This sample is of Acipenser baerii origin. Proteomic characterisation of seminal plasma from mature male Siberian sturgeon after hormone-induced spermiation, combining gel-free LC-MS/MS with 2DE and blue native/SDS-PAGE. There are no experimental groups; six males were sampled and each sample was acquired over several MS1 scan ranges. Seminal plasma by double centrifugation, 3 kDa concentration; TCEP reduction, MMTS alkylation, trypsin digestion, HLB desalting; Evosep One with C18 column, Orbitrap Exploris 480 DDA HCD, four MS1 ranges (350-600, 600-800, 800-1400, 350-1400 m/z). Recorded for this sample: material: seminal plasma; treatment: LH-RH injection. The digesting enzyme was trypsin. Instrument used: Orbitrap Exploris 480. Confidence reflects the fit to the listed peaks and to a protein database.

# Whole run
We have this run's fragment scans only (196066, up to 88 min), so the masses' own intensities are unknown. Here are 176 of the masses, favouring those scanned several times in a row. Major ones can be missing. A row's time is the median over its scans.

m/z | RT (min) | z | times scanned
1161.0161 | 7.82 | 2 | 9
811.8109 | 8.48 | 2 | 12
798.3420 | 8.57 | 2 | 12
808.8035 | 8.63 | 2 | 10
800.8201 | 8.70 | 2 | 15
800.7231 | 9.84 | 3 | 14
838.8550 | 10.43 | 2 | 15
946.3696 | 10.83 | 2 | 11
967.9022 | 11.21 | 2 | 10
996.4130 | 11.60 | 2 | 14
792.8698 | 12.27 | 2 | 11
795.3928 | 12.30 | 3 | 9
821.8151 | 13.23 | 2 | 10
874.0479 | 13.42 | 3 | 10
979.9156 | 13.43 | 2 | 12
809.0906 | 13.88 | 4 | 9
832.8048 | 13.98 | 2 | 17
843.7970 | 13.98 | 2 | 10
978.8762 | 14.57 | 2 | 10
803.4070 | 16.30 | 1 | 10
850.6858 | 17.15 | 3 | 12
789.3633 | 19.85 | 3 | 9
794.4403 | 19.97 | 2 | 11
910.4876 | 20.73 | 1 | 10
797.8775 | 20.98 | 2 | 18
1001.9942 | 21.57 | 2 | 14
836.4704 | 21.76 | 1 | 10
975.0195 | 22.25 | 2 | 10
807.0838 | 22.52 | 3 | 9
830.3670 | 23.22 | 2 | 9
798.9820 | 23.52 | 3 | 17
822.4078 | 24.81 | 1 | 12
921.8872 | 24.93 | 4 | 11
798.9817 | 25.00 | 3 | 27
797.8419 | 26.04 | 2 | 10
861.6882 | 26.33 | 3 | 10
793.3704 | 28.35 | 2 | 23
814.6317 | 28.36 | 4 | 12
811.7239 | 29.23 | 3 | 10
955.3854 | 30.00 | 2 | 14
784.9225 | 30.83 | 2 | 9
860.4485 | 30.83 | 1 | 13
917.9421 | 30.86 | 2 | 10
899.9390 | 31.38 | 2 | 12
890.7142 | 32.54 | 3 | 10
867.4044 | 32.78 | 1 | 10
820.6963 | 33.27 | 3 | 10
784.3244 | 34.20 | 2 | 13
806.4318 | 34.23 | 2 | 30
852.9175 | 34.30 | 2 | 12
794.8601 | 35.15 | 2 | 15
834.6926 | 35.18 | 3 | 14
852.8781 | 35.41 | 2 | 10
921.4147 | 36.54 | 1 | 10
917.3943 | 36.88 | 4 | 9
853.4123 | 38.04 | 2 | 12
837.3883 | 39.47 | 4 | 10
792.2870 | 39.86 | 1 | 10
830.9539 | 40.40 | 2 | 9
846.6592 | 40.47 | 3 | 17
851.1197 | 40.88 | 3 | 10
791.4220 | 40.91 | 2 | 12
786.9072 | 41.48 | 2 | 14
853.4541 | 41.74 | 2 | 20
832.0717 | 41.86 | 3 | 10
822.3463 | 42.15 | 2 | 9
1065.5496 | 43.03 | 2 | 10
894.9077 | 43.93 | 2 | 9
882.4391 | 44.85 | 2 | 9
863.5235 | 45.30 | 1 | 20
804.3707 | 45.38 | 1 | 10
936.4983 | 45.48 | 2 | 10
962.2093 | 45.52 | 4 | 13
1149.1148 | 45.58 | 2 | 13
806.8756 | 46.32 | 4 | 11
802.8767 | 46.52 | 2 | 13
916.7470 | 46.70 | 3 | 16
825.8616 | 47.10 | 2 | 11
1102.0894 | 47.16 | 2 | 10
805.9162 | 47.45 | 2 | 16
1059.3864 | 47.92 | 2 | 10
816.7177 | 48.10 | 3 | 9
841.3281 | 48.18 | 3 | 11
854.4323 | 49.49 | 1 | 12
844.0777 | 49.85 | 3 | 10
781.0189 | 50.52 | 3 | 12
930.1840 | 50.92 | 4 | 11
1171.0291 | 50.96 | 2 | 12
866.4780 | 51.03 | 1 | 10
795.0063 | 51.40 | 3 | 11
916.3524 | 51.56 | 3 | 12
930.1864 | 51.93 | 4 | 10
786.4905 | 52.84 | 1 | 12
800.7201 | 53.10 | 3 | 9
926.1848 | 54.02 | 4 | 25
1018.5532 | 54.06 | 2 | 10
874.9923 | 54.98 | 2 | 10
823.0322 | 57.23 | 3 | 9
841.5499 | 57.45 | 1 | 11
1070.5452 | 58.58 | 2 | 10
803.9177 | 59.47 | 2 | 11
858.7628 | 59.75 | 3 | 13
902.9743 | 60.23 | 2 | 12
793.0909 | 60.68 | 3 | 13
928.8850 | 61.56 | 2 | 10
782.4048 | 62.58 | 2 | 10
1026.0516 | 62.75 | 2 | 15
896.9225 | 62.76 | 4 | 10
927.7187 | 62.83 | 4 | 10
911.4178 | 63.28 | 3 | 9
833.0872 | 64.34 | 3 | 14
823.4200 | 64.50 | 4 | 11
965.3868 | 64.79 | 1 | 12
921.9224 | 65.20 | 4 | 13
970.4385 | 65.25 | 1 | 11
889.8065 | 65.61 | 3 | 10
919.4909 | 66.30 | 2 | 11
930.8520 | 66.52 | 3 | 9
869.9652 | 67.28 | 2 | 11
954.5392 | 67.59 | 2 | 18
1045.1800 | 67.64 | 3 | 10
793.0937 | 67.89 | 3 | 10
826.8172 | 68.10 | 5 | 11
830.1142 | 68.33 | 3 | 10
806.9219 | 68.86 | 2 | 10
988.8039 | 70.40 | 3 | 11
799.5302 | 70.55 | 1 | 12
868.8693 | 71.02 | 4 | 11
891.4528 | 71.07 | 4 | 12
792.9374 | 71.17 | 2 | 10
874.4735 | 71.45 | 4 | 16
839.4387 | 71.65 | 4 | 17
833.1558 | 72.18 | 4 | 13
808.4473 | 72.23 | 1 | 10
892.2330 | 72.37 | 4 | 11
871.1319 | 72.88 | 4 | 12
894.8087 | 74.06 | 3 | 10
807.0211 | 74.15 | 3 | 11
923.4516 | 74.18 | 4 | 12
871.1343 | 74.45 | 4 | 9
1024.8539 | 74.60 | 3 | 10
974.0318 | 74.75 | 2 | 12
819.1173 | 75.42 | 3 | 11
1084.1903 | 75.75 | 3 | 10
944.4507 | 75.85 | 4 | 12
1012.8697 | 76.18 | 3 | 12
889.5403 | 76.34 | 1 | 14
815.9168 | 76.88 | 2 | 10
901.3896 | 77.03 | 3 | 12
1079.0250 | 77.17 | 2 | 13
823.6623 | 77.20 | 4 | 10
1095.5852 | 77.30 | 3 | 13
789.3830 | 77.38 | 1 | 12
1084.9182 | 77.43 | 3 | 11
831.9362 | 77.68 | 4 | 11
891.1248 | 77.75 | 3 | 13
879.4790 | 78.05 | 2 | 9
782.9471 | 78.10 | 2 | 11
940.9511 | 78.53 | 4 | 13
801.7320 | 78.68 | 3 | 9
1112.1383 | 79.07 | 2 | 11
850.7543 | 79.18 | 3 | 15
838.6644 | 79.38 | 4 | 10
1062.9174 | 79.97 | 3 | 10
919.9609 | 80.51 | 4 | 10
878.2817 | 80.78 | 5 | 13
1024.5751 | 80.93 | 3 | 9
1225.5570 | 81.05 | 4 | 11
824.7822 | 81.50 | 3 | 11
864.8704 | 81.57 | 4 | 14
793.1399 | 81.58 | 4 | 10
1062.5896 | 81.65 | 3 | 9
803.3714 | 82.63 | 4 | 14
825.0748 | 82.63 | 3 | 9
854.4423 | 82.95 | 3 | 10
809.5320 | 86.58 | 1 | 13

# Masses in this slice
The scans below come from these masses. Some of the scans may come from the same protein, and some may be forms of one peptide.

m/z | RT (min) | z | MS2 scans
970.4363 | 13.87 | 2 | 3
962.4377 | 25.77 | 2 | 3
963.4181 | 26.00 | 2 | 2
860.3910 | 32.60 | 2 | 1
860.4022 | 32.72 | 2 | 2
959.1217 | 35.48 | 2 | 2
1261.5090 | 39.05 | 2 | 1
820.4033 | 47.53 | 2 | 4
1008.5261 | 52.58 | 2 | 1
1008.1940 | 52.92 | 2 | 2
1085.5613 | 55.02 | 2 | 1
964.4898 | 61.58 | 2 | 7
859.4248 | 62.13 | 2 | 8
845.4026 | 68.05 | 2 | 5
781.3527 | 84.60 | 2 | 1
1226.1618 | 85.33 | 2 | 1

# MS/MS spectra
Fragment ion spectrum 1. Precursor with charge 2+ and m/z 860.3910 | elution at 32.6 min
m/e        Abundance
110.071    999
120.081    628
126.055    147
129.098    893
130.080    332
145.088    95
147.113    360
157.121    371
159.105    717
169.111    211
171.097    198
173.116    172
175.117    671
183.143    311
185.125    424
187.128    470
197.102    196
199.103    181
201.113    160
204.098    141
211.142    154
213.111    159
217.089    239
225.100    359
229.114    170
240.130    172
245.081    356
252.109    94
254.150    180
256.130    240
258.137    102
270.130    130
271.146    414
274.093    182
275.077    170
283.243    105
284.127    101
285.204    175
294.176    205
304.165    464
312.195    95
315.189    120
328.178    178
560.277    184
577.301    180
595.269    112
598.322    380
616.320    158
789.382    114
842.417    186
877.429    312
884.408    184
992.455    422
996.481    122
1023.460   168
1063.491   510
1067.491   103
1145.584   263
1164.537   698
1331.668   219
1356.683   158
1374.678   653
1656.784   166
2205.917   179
Ranked matches:
- DETPLTADNFAQQGGR [90%]
Source protein: Multiple inositol polyphosphate phosphatase 1 (EOD39_1060, A0A444UHL4, Acipenser ruthenus)
Identified fragments:
120.081: immonium F
175.117: y1
245.081: b2
312.195: int. TPL
616.320: y6
877.429: y8
992.455: y9
1063.491: y10
1164.537: y11
1356.683: y13-H2O
1374.678: y13

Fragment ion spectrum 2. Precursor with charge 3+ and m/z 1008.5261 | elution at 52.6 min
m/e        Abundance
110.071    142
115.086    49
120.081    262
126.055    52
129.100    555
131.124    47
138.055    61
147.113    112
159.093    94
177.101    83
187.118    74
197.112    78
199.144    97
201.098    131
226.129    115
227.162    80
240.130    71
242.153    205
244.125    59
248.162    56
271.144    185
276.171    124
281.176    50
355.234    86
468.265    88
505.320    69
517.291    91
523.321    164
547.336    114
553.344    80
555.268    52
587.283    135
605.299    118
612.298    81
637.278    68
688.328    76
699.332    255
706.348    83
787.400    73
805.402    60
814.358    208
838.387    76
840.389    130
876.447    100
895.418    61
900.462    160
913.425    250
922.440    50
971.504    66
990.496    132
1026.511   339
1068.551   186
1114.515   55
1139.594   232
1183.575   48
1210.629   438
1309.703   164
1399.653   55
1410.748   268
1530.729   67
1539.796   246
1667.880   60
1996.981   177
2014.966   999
Ranked matches:
- LQLLLN(+0.98)EKPLSFPQTDDPAPEYQHVK via the M+2 peak [55%]
- LQLLLNEKPLSFPQTDDPAPEYQHVK via the M+3 peak [25%]
- LQLLLNEKPLSFPQ(+0.98)TDDPAPEYQHVK via the M+2 peak [10%]
A deamidated peptide is hard to tell from a heavier isotope of the unmodified one.
Source protein: Multiple inositol polyphosphate phosphatase 1 (EOD39_1060, A0A444UHL4, Acipenser ruthenus)
Identified fragments, taking the likeliest candidate:
110.071: immonium H
120.081: immonium F
147.113: y1
242.153: b2
355.234: b3
517.291: b9-NH3++
900.462: y7
971.504: y8
1068.551: y9
1183.575: y10
1399.653: y12

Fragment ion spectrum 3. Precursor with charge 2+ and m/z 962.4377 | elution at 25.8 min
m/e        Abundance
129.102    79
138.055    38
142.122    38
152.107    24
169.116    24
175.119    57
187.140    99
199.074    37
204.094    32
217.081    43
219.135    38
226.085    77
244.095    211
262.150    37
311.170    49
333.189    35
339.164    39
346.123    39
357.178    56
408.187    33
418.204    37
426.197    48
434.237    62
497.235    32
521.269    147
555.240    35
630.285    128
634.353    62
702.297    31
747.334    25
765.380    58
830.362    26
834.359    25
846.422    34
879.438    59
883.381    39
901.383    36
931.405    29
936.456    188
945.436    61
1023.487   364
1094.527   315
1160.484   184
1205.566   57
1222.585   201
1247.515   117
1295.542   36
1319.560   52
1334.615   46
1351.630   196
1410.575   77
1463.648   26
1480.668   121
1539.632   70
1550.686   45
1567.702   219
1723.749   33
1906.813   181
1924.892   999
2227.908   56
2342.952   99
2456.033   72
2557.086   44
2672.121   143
Ranked matches:
- ENISEEQASGNMLSTASR [99%]
Source protein: Leucine-rich repeat-containing protein 37A3-like (AOXY_G22883, A0AAD8CXW2, Acipenser oxyrinchus)
Identified fragments:
175.119: y1
217.081: int. SE
226.085: b2-H2O
244.095: b2
262.150: y2
333.189: y3
339.164: b3-H2O
346.123: int. SEE
357.178: b3
426.197: b4-H2O
434.237: y4
521.269: y5
555.240: b5-H2O
634.353: y6
702.297: b6
830.362: b7
879.438: y8
883.381: b8-H2O
901.383: b8
936.456: y9
1023.487: y10
1094.527: y11
1205.566: y12-NH3
1222.585: y12
1334.615: y13-NH3
1351.630: y13
1463.648: y14-NH3
1480.668: y14
1550.686: y15-NH3
1567.702: y15

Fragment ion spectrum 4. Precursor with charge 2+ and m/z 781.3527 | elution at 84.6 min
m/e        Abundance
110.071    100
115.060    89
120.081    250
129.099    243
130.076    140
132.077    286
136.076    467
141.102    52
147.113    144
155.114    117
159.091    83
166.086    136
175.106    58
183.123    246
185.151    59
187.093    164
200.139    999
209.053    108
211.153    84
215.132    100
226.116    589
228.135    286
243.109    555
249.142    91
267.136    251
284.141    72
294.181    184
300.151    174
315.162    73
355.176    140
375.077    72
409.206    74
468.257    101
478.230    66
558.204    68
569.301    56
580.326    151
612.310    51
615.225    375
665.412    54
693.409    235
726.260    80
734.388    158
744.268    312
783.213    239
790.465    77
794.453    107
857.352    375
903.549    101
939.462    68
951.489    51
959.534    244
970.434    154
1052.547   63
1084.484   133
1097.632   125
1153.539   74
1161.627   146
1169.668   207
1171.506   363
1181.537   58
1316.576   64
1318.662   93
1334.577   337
Ranked matches:
- NLYSNLLEGC(+45.99)DFK [99%]
Source protein: Multiple inositol polyphosphate phosphatase 1 (EOD39_1060, A0A444UHL4, Acipenser ruthenus)
Identified fragments:
120.081: immonium F
136.076: immonium Y
147.113: y1
200.139: a2
228.135: b2
294.181: y2
409.206: y3
478.230: b4
558.204: y4
615.225: y5
726.260: y6-H2O
744.268: y6
857.352: y7
970.434: y8
1084.484: y9
1171.506: y10
1316.576: y11-H2O
1334.577: y11

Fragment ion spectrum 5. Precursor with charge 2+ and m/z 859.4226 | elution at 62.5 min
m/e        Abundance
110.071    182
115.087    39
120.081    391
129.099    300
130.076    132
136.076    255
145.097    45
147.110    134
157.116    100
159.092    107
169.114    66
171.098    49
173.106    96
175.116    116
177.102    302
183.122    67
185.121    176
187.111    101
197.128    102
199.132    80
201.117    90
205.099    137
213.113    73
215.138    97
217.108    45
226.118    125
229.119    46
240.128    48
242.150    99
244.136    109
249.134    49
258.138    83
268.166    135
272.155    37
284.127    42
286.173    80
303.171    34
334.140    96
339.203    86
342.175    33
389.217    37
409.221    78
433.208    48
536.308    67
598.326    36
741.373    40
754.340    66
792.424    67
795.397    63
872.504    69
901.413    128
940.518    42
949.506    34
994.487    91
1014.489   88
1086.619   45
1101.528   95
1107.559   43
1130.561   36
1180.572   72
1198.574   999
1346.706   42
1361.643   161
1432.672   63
Ranked matches:
- LATAYPSLFTEDSFR [99%]
Source protein: Multiple inositol polyphosphate phosphatase 1 (EOD39_1060, A0A444UHL4, Acipenser ruthenus)
Identified fragments:
120.081: immonium F
136.076: immonium Y
175.116: y1
268.166: b3-H2O
286.173: b3
339.203: b4-H2O
409.221: y3
433.208: int. TAYP
754.340: y6
901.413: y7
1014.489: y8
1101.528: y9
1180.572: y10-H2O
1198.574: y10
1361.643: y11
1432.672: y12

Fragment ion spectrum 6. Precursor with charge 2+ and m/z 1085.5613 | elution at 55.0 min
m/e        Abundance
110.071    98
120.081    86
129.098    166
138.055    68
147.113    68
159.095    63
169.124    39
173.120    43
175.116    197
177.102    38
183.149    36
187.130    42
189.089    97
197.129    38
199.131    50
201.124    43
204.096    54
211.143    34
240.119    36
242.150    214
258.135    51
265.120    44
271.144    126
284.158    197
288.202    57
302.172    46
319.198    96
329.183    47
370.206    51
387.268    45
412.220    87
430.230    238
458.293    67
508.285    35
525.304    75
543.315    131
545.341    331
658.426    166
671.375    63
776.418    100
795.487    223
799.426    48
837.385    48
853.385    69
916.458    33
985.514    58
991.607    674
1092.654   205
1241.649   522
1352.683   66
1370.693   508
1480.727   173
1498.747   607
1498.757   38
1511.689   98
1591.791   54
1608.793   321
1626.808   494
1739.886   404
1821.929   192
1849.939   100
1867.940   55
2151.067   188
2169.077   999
Ranked matches:
- TSLQLQQEC(+45.99)TPVHISAVIR via the M+1 peak [99%]
Source protein: Multiple inositol polyphosphate phosphatase 1 (EOD39_1060, A0A444UHL4, Acipenser ruthenus)
Identified fragments:
110.071: immonium H
175.116: y1
189.089: b2
197.129: int. PV
201.124: int. SL
242.150: int. LQ
284.158: b3-H2O
288.202: y2
302.172: b3
329.183: int. SLQ
370.206: int. QLQ
387.268: y3
412.220: b4-H2O
430.230: b4
525.304: b5-H2O
543.315: b5
545.341: y5
658.426: y6
671.375: b6
795.487: y7
799.426: b7
991.607: y9
1092.654: y10
1241.649: y11
1352.683: y12-H2O
1370.693: y12
1480.727: y13-H2O
1498.747: y13
1511.689: b13
1608.793: y14-H2O
1626.808: y14
1739.886: y15
1849.939: y16-H2O
1867.940: y16

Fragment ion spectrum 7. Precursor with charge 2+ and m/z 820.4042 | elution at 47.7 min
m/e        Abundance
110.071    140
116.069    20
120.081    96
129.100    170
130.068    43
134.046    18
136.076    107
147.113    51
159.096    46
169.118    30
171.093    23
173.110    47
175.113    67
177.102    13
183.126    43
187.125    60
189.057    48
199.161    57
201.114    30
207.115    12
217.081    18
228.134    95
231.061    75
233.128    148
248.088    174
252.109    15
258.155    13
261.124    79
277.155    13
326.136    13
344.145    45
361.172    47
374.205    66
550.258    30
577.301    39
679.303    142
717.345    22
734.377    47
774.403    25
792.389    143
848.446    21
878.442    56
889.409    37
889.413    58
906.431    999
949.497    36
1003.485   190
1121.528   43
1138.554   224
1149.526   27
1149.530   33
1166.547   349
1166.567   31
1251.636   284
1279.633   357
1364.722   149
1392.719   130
Ranked matches:
- TRYEEINPYLLND [99%]
Source protein: Multiple inositol polyphosphate phosphatase 1 (EOD39_1060, A0A444UHL4, Acipenser ruthenus)
Identified fragments:
134.046: y1
136.076: immonium Y
228.134: int. IN
231.061: y2-NH3
233.128: int. PY-CO
248.088: y2
258.155: b2
261.124: int. PY
277.155: int. YL
344.145: y3-NH3
361.172: y3
374.205: int. PYL
550.258: b4
679.303: b5
717.345: y6-NH3
734.377: y6
792.389: b6
878.442: a7
889.409: b7-NH3
906.431: b7
1003.485: b8
1138.554: a9
1149.526: b9-NH3
1166.547: b9
1251.636: a10
1279.633: b10
1364.722: a11
1392.719: b11

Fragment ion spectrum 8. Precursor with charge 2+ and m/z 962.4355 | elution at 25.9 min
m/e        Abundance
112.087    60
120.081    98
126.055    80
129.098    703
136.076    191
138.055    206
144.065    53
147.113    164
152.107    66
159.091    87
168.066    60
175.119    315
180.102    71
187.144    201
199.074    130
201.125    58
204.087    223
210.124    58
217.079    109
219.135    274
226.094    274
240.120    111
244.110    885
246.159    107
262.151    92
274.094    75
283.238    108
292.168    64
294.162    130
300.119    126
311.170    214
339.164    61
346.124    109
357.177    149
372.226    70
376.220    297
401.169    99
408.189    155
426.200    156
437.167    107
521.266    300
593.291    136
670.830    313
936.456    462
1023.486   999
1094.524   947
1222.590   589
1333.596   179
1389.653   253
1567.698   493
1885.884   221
Same precursor as scan 3 and at about the same time. The peaks in common include that scan's y1, y2, y5, y9, y10, y11, y12 and y15.
Ranked matches:
- ENISEEQASGNMLSTASR [90%]
Source protein: Leucine-rich repeat-containing protein 37A3-like (AOXY_G22883, A0AAD8CXW2, Acipenser oxyrinchus)
Identified fragments:
112.087: immonium R-NH3
175.119: y1
201.125: int. IS
262.151: y2
339.164: b3-H2O
346.124: int. SEE
357.177: b3
426.200: b4-H2O
521.266: y5
936.456: y9
1023.486: y10
1094.524: y11
1222.590: y12
1567.698: y15

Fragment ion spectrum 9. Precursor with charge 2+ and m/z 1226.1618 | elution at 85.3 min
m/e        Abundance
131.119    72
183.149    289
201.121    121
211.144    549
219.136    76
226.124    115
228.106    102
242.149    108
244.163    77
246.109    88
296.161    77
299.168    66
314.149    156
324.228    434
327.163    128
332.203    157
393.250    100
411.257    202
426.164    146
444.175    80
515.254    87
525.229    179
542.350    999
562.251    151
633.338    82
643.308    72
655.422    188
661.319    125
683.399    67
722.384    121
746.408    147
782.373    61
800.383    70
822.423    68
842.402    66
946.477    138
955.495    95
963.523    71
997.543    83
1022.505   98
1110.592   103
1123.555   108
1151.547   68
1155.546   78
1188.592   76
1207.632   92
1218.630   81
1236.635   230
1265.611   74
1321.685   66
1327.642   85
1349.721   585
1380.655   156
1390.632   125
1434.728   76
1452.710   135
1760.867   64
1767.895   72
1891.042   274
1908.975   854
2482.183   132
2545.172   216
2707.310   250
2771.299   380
Ranked matches:
- SGTVSEPAAFQIGHAETLLPLLSL [70%]
- another sequence or form [30%]
Source protein: Multiple inositol polyphosphate phosphatase 1 (EOD39_1060, A0A444UHL4, Acipenser ruthenus), if the peptide is right
Identified fragments:
201.121: y2-H2O
219.136: y2
246.109: b3
324.228: int. LLP
327.163: b4-H2O
542.350: y5
782.373: b9-H2O
800.383: b9
842.402: b17++
946.477: b19-H2O++
955.495: b19++
1188.592: b12
1891.042: y18

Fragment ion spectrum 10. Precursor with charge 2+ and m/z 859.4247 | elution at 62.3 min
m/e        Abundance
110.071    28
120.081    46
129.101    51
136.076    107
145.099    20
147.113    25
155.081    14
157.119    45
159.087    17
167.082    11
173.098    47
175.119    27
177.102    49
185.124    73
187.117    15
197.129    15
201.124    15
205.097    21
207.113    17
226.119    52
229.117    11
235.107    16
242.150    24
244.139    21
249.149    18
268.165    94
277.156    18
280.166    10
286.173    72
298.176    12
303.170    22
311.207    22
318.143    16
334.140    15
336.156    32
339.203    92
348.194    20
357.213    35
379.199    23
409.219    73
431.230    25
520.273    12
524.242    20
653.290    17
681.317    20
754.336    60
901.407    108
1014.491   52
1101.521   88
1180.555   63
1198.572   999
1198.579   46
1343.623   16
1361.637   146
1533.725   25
The same precursor as scan 5 and at about the same time. The peaks in common include that scan's y1, y3, y6, y7, y8, y9, y10 and y11.
Ranked matches:
- LATAYPSLFTEDSFR [99%]
Source protein: Multiple inositol polyphosphate phosphatase 1 (EOD39_1060, A0A444UHL4, Acipenser ruthenus)
Identified fragments:
120.081: immonium F
136.076: immonium Y
175.119: y1
201.124: int. SL
207.113: int. AY-CO
235.107: int. AY
268.165: b3-H2O
280.166: int. PSL-H2O
286.173: b3
298.176: int. PSL
318.143: int. TAY-H2O
336.156: int. TAY
339.203: b4-H2O
348.194: int. SLF
357.213: b4
409.219: y3
520.273: b5
524.242: y4
653.290: y5
681.317: y11++
754.336: y6
901.407: y7
1014.491: y8
1101.521: y9
1180.555: y10-H2O
1198.572: y10
1343.623: y11-H2O
1361.637: y11
1533.725: y13

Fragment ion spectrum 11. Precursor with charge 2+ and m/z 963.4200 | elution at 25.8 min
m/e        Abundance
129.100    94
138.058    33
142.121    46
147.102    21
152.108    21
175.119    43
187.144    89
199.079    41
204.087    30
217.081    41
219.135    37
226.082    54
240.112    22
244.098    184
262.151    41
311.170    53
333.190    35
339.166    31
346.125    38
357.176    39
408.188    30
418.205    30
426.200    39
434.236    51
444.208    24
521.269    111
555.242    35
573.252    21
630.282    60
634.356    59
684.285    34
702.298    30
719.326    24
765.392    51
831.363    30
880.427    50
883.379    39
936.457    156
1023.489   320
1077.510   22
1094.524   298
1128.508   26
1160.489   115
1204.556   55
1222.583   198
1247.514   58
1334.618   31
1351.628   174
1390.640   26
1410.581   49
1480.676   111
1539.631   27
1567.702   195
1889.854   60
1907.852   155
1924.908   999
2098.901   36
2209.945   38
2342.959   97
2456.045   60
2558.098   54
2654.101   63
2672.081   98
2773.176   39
Ranked matches:
- ENISEEQ(+0.98)ASGNMLSTASR via the M+1 peak [90%]
Source protein: Leucine-rich repeat-containing protein 37A3-like (AOXY_G22883, A0AAD8CXW2, Acipenser oxyrinchus)
Identified fragments:
175.119: y1
226.082: b2-H2O
262.151: y2
333.190: y3
339.166: b3-H2O
346.125: int. SEE
357.176: b3
426.200: b4-H2O
434.236: y4
444.208: b4
521.269: y5
555.242: b5-H2O
573.252: b5
634.356: y6
684.285: b6-H2O
702.298: b6
765.392: y7
936.457: y9
1023.489: y10
1094.524: y11

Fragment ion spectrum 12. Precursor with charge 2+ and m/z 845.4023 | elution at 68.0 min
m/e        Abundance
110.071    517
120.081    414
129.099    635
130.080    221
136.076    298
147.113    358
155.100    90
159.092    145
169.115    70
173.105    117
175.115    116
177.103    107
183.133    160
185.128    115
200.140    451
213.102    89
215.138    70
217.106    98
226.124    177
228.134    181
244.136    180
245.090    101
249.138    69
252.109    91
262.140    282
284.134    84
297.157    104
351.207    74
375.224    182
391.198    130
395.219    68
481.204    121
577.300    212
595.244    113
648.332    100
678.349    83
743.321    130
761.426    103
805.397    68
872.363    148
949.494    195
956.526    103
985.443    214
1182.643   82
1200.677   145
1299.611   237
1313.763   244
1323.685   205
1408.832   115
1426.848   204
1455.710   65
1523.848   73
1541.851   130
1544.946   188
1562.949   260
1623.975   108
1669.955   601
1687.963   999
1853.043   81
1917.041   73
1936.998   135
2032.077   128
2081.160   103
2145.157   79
Against scan 4, the neutral mass is about 128.10 Da heavier. Recurring here: scan 4's b2 and y1. Moved by the same mass: scan 4's y5 to 743.321 (y6 here), y6 to 872.363 (y7 here), y7 to 985.443 (y8 here), y10 to 1299.611 (y11 here).
Ranked matches:
- NLYSNLLEGC(+45.99)DFKK [90%]
Source protein: Multiple inositol polyphosphate phosphatase 1 (EOD39_1060, A0A444UHL4, Acipenser ruthenus)
Identified fragments:
120.081: immonium F
136.076: immonium Y
147.113: y1
200.140: a2
228.134: b2
391.198: b3
743.321: y6
872.363: y7
985.443: y8
1299.611: y11

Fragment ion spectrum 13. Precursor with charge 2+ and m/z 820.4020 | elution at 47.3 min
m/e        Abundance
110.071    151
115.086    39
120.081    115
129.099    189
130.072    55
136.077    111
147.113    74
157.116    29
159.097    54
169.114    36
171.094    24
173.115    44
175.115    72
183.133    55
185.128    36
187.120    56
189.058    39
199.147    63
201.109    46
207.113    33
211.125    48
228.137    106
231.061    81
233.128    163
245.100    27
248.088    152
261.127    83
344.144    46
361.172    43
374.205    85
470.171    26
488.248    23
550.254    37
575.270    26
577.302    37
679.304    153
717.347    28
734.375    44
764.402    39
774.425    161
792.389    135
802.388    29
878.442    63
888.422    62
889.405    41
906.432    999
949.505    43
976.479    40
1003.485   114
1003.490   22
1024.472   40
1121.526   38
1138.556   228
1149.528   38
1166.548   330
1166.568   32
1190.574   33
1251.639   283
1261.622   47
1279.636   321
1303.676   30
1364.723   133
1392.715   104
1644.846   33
The same precursor as scan 7 and at about the same time. Shared peaks include scan 7's b7, b8, b9, b10, b11, y2, y3 and y6.
Ranked matches:
- TRYEEINPYLLND [99%]
Source protein: Multiple inositol polyphosphate phosphatase 1 (EOD39_1060, A0A444UHL4, Acipenser ruthenus)
Identified fragments:
136.077: immonium Y
228.137: int. IN
231.061: y2-NH3
248.088: y2
344.144: y3-NH3
361.172: y3
374.205: int. PYL
488.248: int. INPY
575.270: b9-NH3++
679.304: b5
717.347: y6-NH3
734.375: y6
792.389: b6
878.442: a7
888.422: b7-H2O
889.405: b7-NH3
906.432: b7
1003.485: b8
1138.556: a9
1149.528: b9-NH3
1166.548: b9
1251.639: a10
1261.622: b10-H2O
1279.636: b10
1364.723: a11
1392.715: b11

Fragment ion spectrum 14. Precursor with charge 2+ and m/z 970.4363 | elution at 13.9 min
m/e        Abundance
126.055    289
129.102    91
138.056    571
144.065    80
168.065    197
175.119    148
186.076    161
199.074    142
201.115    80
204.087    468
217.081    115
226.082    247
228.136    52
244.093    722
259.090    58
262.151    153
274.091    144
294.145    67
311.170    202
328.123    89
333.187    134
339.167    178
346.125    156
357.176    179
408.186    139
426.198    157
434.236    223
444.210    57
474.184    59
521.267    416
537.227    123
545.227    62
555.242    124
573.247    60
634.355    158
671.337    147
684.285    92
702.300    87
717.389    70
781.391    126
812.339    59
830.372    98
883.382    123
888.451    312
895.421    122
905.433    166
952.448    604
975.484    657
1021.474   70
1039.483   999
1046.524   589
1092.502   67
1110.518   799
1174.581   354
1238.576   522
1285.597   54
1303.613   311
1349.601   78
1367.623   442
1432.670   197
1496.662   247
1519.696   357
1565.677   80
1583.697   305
Against scan 3, the neutral mass is about 16.00 Da heavier. Recurring here: that scan's b3, b6, y1, y2, y3, y4, y5 and y6. Moved by the same mass: scan 3's y8 to 895.421, y9 to 952.448, y10 to 1039.483, y11 to 1110.518, y12 to 1238.576.
Ranked matches:
- ENISEEQASGNM(+15.99)LSTASR [99%]
Source protein: Leucine-rich repeat-containing protein 37A3-like (AOXY_G22883, A0AAD8CXW2, Acipenser oxyrinchus)
Identified fragments:
175.119: y1
217.081: int. SE
226.082: b2-H2O
228.136: int. NI
244.093: b2
259.090: int. EE
262.151: y2
333.187: y3
339.167: b3-H2O
346.125: int. SEE
357.176: b3
426.198: b4-H2O
434.236: y4
444.210: b4
474.184: int. SEEQ
521.267: y5
555.242: b5-H2O
573.247: b5
634.355: y6
684.285: b6-H2O
702.300: b6
717.389: y7-CH4SO
781.391: y7
812.339: b7-H2O
883.382: b8-H2O
888.451: y9-CH4SO
895.421: y8
952.448: y9
975.484: y10-CH4SO
1021.474: y10-H2O
1039.483: y10
1046.524: y11-CH4SO
1092.502: y11-H2O
1110.518: y11
1174.581: y12-CH4SO
1238.576: y12
1303.613: y13-CH4SO
1349.601: y13-H2O
1367.623: y13
1432.670: y14-CH4SO
1496.662: y14
1519.696: y15-CH4SO
1565.677: y15-H2O
1583.697: y15

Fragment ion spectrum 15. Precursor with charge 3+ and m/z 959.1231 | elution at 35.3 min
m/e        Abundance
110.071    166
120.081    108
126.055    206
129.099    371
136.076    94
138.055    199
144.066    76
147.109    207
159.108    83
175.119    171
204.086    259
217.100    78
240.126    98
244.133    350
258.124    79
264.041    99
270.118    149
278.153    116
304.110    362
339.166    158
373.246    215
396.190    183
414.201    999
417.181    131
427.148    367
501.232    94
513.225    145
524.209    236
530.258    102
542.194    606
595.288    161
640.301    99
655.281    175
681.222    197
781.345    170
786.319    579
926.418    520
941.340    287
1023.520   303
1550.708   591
Ranked matches: no peptide assigned

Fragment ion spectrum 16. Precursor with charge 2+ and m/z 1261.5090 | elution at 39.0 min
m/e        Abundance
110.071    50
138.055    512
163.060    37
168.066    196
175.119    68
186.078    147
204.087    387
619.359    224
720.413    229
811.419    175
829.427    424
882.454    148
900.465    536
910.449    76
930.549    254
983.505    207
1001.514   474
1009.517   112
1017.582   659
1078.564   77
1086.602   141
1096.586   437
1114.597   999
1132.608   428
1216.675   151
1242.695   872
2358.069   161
Ranked matches: no reliable match

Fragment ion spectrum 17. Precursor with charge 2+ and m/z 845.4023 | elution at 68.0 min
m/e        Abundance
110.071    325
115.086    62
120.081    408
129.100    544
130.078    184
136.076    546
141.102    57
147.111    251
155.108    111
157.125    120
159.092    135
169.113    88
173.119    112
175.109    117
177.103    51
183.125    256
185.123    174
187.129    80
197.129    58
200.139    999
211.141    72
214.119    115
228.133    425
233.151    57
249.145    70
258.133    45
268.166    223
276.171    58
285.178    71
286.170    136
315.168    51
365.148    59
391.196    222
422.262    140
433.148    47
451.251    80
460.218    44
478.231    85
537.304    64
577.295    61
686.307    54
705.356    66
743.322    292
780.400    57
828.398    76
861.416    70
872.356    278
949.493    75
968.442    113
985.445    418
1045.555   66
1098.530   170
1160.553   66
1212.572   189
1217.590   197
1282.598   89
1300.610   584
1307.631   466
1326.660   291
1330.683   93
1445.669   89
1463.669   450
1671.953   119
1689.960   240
The same precursor as scan 12 and at about the same time. The peaks in common include scan 12's b2, b3, y1, y6, y7 and y8.
Ranked matches:
- NLYSNLLEGC(+45.99)DFKK [99%]
Source protein: Multiple inositol polyphosphate phosphatase 1 (EOD39_1060, A0A444UHL4, Acipenser ruthenus)
Identified fragments:
120.081: immonium F
129.100: y1-H2O
136.076: immonium Y
147.111: y1
200.139: a2
228.133: b2
276.171: int. FK
315.168: int. SNL
391.196: b3
460.218: b4-H2O
478.231: b4
537.304: y4
686.307: y5
705.356: b6
743.322: y6
872.356: y7
985.445: y8
1098.530: y9
1212.572: y10

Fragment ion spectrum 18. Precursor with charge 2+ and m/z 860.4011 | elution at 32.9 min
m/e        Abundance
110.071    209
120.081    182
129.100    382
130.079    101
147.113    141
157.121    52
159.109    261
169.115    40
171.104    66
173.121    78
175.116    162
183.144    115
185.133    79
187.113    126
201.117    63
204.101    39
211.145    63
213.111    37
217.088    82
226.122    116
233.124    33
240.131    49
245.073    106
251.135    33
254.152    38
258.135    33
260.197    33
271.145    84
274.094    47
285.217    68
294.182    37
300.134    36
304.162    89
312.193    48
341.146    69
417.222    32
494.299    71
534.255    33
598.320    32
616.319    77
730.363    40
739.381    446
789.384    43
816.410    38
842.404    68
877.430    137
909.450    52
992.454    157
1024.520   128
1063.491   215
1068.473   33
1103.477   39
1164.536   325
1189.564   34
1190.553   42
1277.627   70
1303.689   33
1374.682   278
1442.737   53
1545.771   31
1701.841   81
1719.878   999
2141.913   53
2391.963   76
Same precursor as scan 1 and at about the same time. Recurring here: scan 1's y1, y6, y8, y9, y10, y11 and y13.
Ranked matches:
- DETPLTADNFAQQGGR [99%]
Source protein: Multiple inositol polyphosphate phosphatase 1 (EOD39_1060, A0A444UHL4, Acipenser ruthenus)
Identified fragments:
120.081: immonium F
175.116: y1
245.073: b2
294.182: int. TPL-H2O
312.193: int. TPL
417.222: y4
616.319: y6
877.430: y8
992.454: y9
1063.491: y10
1164.536: y11
1277.627: y12
1374.682: y13

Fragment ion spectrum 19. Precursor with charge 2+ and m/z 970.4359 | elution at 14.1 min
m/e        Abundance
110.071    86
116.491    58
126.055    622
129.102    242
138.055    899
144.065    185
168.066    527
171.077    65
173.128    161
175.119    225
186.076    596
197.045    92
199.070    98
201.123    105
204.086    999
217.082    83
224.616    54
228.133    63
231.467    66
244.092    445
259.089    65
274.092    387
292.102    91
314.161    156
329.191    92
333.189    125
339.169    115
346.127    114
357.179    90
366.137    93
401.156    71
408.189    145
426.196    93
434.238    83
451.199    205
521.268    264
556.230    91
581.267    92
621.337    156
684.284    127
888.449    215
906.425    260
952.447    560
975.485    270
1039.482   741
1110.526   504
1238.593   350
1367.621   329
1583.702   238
The same precursor as scan 14 and at about the same time. Shared peaks include scan 14's y4, y5, y9, y10, y11, y12, y13 and y15.
Ranked matches:
- ENISEEQASGNM(+15.99)LSTASR [99%]
Source protein: Leucine-rich repeat-containing protein 37A3-like (AOXY_G22883, A0AAD8CXW2, Acipenser oxyrinchus)
Identified fragments:
175.119: y1
244.092: b2
333.189: y3
339.169: b3-H2O
346.127: int. SEE
357.179: b3
426.196: b4-H2O
434.238: y4
521.268: y5
556.230: b5-NH3
684.284: b6-H2O
952.447: y9
975.485: y10-CH4SO
1039.482: y10
1110.526: y11
1238.593: y12
1367.621: y13
1583.702: y15

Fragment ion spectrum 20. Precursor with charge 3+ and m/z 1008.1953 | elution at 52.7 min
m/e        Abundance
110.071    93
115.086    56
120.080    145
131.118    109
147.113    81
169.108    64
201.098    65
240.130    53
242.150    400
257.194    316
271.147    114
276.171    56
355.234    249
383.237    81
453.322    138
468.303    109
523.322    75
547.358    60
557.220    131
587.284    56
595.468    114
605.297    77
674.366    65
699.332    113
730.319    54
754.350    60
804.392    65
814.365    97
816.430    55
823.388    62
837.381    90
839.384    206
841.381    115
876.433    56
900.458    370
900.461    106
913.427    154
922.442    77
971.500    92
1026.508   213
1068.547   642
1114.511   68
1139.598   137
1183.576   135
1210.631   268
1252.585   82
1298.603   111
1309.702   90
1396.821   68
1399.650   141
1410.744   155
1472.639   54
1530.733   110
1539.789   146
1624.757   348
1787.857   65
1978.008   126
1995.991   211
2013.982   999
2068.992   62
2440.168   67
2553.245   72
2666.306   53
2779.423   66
Ranked matches:
- LQLLLNEKPLSFPQTDDPAPEYQHVK via the M+2 peak [98%]
Source protein: Multiple inositol polyphosphate phosphatase 1 (EOD39_1060, A0A444UHL4, Acipenser ruthenus)
Identified fragments:
110.071: immonium H
120.080: immonium F
147.113: y1
242.150: b2
355.234: b3
383.237: y3
557.220: int. PQTDD
674.366: y5
754.350: int. PEYQHV
900.458: y7
971.500: y8
1068.547: y9
1183.576: y10
1298.603: y11
1396.821: b12
1399.650: y12
1624.757: y14
2068.992: y18
2440.168: y21
2553.245: y22
2779.423: y24

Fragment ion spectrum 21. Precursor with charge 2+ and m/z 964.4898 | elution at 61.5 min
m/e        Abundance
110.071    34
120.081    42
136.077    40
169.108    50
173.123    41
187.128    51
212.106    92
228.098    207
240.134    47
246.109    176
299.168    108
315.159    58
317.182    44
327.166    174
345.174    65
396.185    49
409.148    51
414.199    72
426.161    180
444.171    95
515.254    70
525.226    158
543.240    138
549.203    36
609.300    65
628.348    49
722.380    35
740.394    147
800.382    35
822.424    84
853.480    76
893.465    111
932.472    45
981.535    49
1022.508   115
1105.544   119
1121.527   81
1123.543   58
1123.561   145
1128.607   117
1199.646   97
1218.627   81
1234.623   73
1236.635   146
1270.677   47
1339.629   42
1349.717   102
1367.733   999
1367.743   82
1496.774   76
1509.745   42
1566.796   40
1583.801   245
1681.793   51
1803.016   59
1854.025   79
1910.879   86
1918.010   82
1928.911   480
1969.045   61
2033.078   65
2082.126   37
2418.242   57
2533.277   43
Ranked matches:
- SGTVSEPAAFQIGHAETLL [99%]
Source protein: Multiple inositol polyphosphate phosphatase 1 (EOD39_1060, A0A444UHL4, Acipenser ruthenus)
Identified fragments:
110.071: immonium H
120.081: immonium F
228.098: b3-H2O
240.134: int. PAA
246.109: b3
317.182: a4
327.166: b4-H2O
345.174: b4
414.199: b5-H2O
543.240: b6-H2O
628.348: int. PAAFQI
722.380: y7-H2O
740.394: y7
800.382: b9
853.480: y8
981.535: y9
1128.607: y10
1199.646: y11
1270.677: y12
1349.717: y13-H2O
1367.733: y13
1496.774: y14
1566.796: y15-NH3
1583.801: y15

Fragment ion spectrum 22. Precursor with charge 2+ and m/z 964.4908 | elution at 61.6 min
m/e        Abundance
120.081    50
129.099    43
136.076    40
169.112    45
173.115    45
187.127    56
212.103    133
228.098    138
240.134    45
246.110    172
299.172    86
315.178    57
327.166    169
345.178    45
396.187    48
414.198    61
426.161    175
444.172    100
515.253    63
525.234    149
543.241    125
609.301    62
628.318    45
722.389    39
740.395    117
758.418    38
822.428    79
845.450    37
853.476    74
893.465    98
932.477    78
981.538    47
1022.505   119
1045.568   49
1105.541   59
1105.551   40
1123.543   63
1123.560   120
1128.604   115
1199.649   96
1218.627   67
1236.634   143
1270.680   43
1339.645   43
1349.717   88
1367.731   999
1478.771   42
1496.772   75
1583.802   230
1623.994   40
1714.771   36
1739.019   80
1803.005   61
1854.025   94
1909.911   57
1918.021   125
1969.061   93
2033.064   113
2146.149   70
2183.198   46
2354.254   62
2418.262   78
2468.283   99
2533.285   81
The same precursor as scan 21 and at about the same time. Recurring here: that scan's y8, y9, y10, y11, y12, y13, y14 and y15.
Ranked matches:
- SGTVSEPAAFQIGHAETLL [99%]
Source protein: Multiple inositol polyphosphate phosphatase 1 (EOD39_1060, A0A444UHL4, Acipenser ruthenus)
Identified fragments:
120.081: immonium F
228.098: b3-H2O
240.134: int. PAA
246.110: b3
299.172: int. QIG
327.166: b4-H2O
345.178: b4
414.198: b5-H2O
543.241: b6-H2O
722.389: y7-H2O
740.395: y7
853.476: y8
981.538: y9
1128.604: y10
1199.649: y11
1270.680: y12
1349.717: y13-H2O
1367.731: y13
1478.771: y14-H2O
1496.772: y14
1583.802: y15

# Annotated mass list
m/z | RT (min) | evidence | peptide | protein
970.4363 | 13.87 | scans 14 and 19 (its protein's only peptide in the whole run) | ENISEEQASGNM(+15.99)LSTASR | Leucine-rich repeat-containing protein 37A3-like (A0AAD8CXW2) (rests on one peptide)
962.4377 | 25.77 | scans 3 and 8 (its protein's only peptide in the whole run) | ENISEEQASGNMLSTASR | Leucine-rich repeat-containing protein 37A3-like (A0AAD8CXW2) (rests on one peptide)
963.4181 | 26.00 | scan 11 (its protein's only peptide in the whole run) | ENISEEQ(+0.98)ASGNMLSTASR via the M+1 peak | Leucine-rich repeat-containing protein 37A3-like (A0AAD8CXW2) (rests on one peptide)
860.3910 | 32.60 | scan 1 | DETPLTADNFAQQGGR | Multiple inositol polyphosphate phosphatase 1 (A0A444UHL4)
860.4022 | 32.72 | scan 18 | DETPLTADNFAQQGGR | Multiple inositol polyphosphate phosphatase 1 (A0A444UHL4)
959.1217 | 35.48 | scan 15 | no label | -
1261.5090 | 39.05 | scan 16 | no label | -
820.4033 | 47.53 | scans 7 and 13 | TRYEEINPYLLND | Multiple inositol polyphosphate phosphatase 1 (A0A444UHL4)
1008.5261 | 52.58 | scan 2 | LQLLLN(+0.98)EKPLSFPQTDDPAPEYQHVK via the M+2 peak (uncertain) | Multiple inositol polyphosphate phosphatase 1 (A0A444UHL4)
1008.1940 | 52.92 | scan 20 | LQLLLNEKPLSFPQTDDPAPEYQHVK via the M+2 peak | Multiple inositol polyphosphate phosphatase 1 (A0A444UHL4)
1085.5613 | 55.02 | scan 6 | TSLQLQQEC(+45.99)TPVHISAVIR via the M+1 peak | Multiple inositol polyphosphate phosphatase 1 (A0A444UHL4)
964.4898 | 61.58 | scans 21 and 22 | SGTVSEPAAFQIGHAETLL | Multiple inositol polyphosphate phosphatase 1 (A0A444UHL4)
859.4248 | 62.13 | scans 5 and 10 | LATAYPSLFTEDSFR | Multiple inositol polyphosphate phosphatase 1 (A0A444UHL4)
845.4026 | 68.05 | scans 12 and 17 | NLYSNLLEGC(+45.99)DFKK | Multiple inositol polyphosphate phosphatase 1 (A0A444UHL4)
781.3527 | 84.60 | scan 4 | NLYSNLLEGC(+45.99)DFK | Multiple inositol polyphosphate phosphatase 1 (A0A444UHL4)
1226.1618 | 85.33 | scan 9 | SGTVSEPAAFQIGHAETLLPLLSL (uncertain) | Multiple inositol polyphosphate phosphatase 1 (A0A444UHL4), if the peptide is right

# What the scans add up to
- Scans 1, 2, 4, 5, 6, 7, 10, 12, 13, 17, 18, 20, 21 and 22: 8 peptides of Multiple inositol polyphosphate phosphatase 1 (EOD39_1060, A0A444UHL4, Acipenser ruthenus). These scans cover residues 47-59, 66-84, 149-163, 358-376, 387-402 and 429-468 of its 486 residues. Scan 9 may belong here too.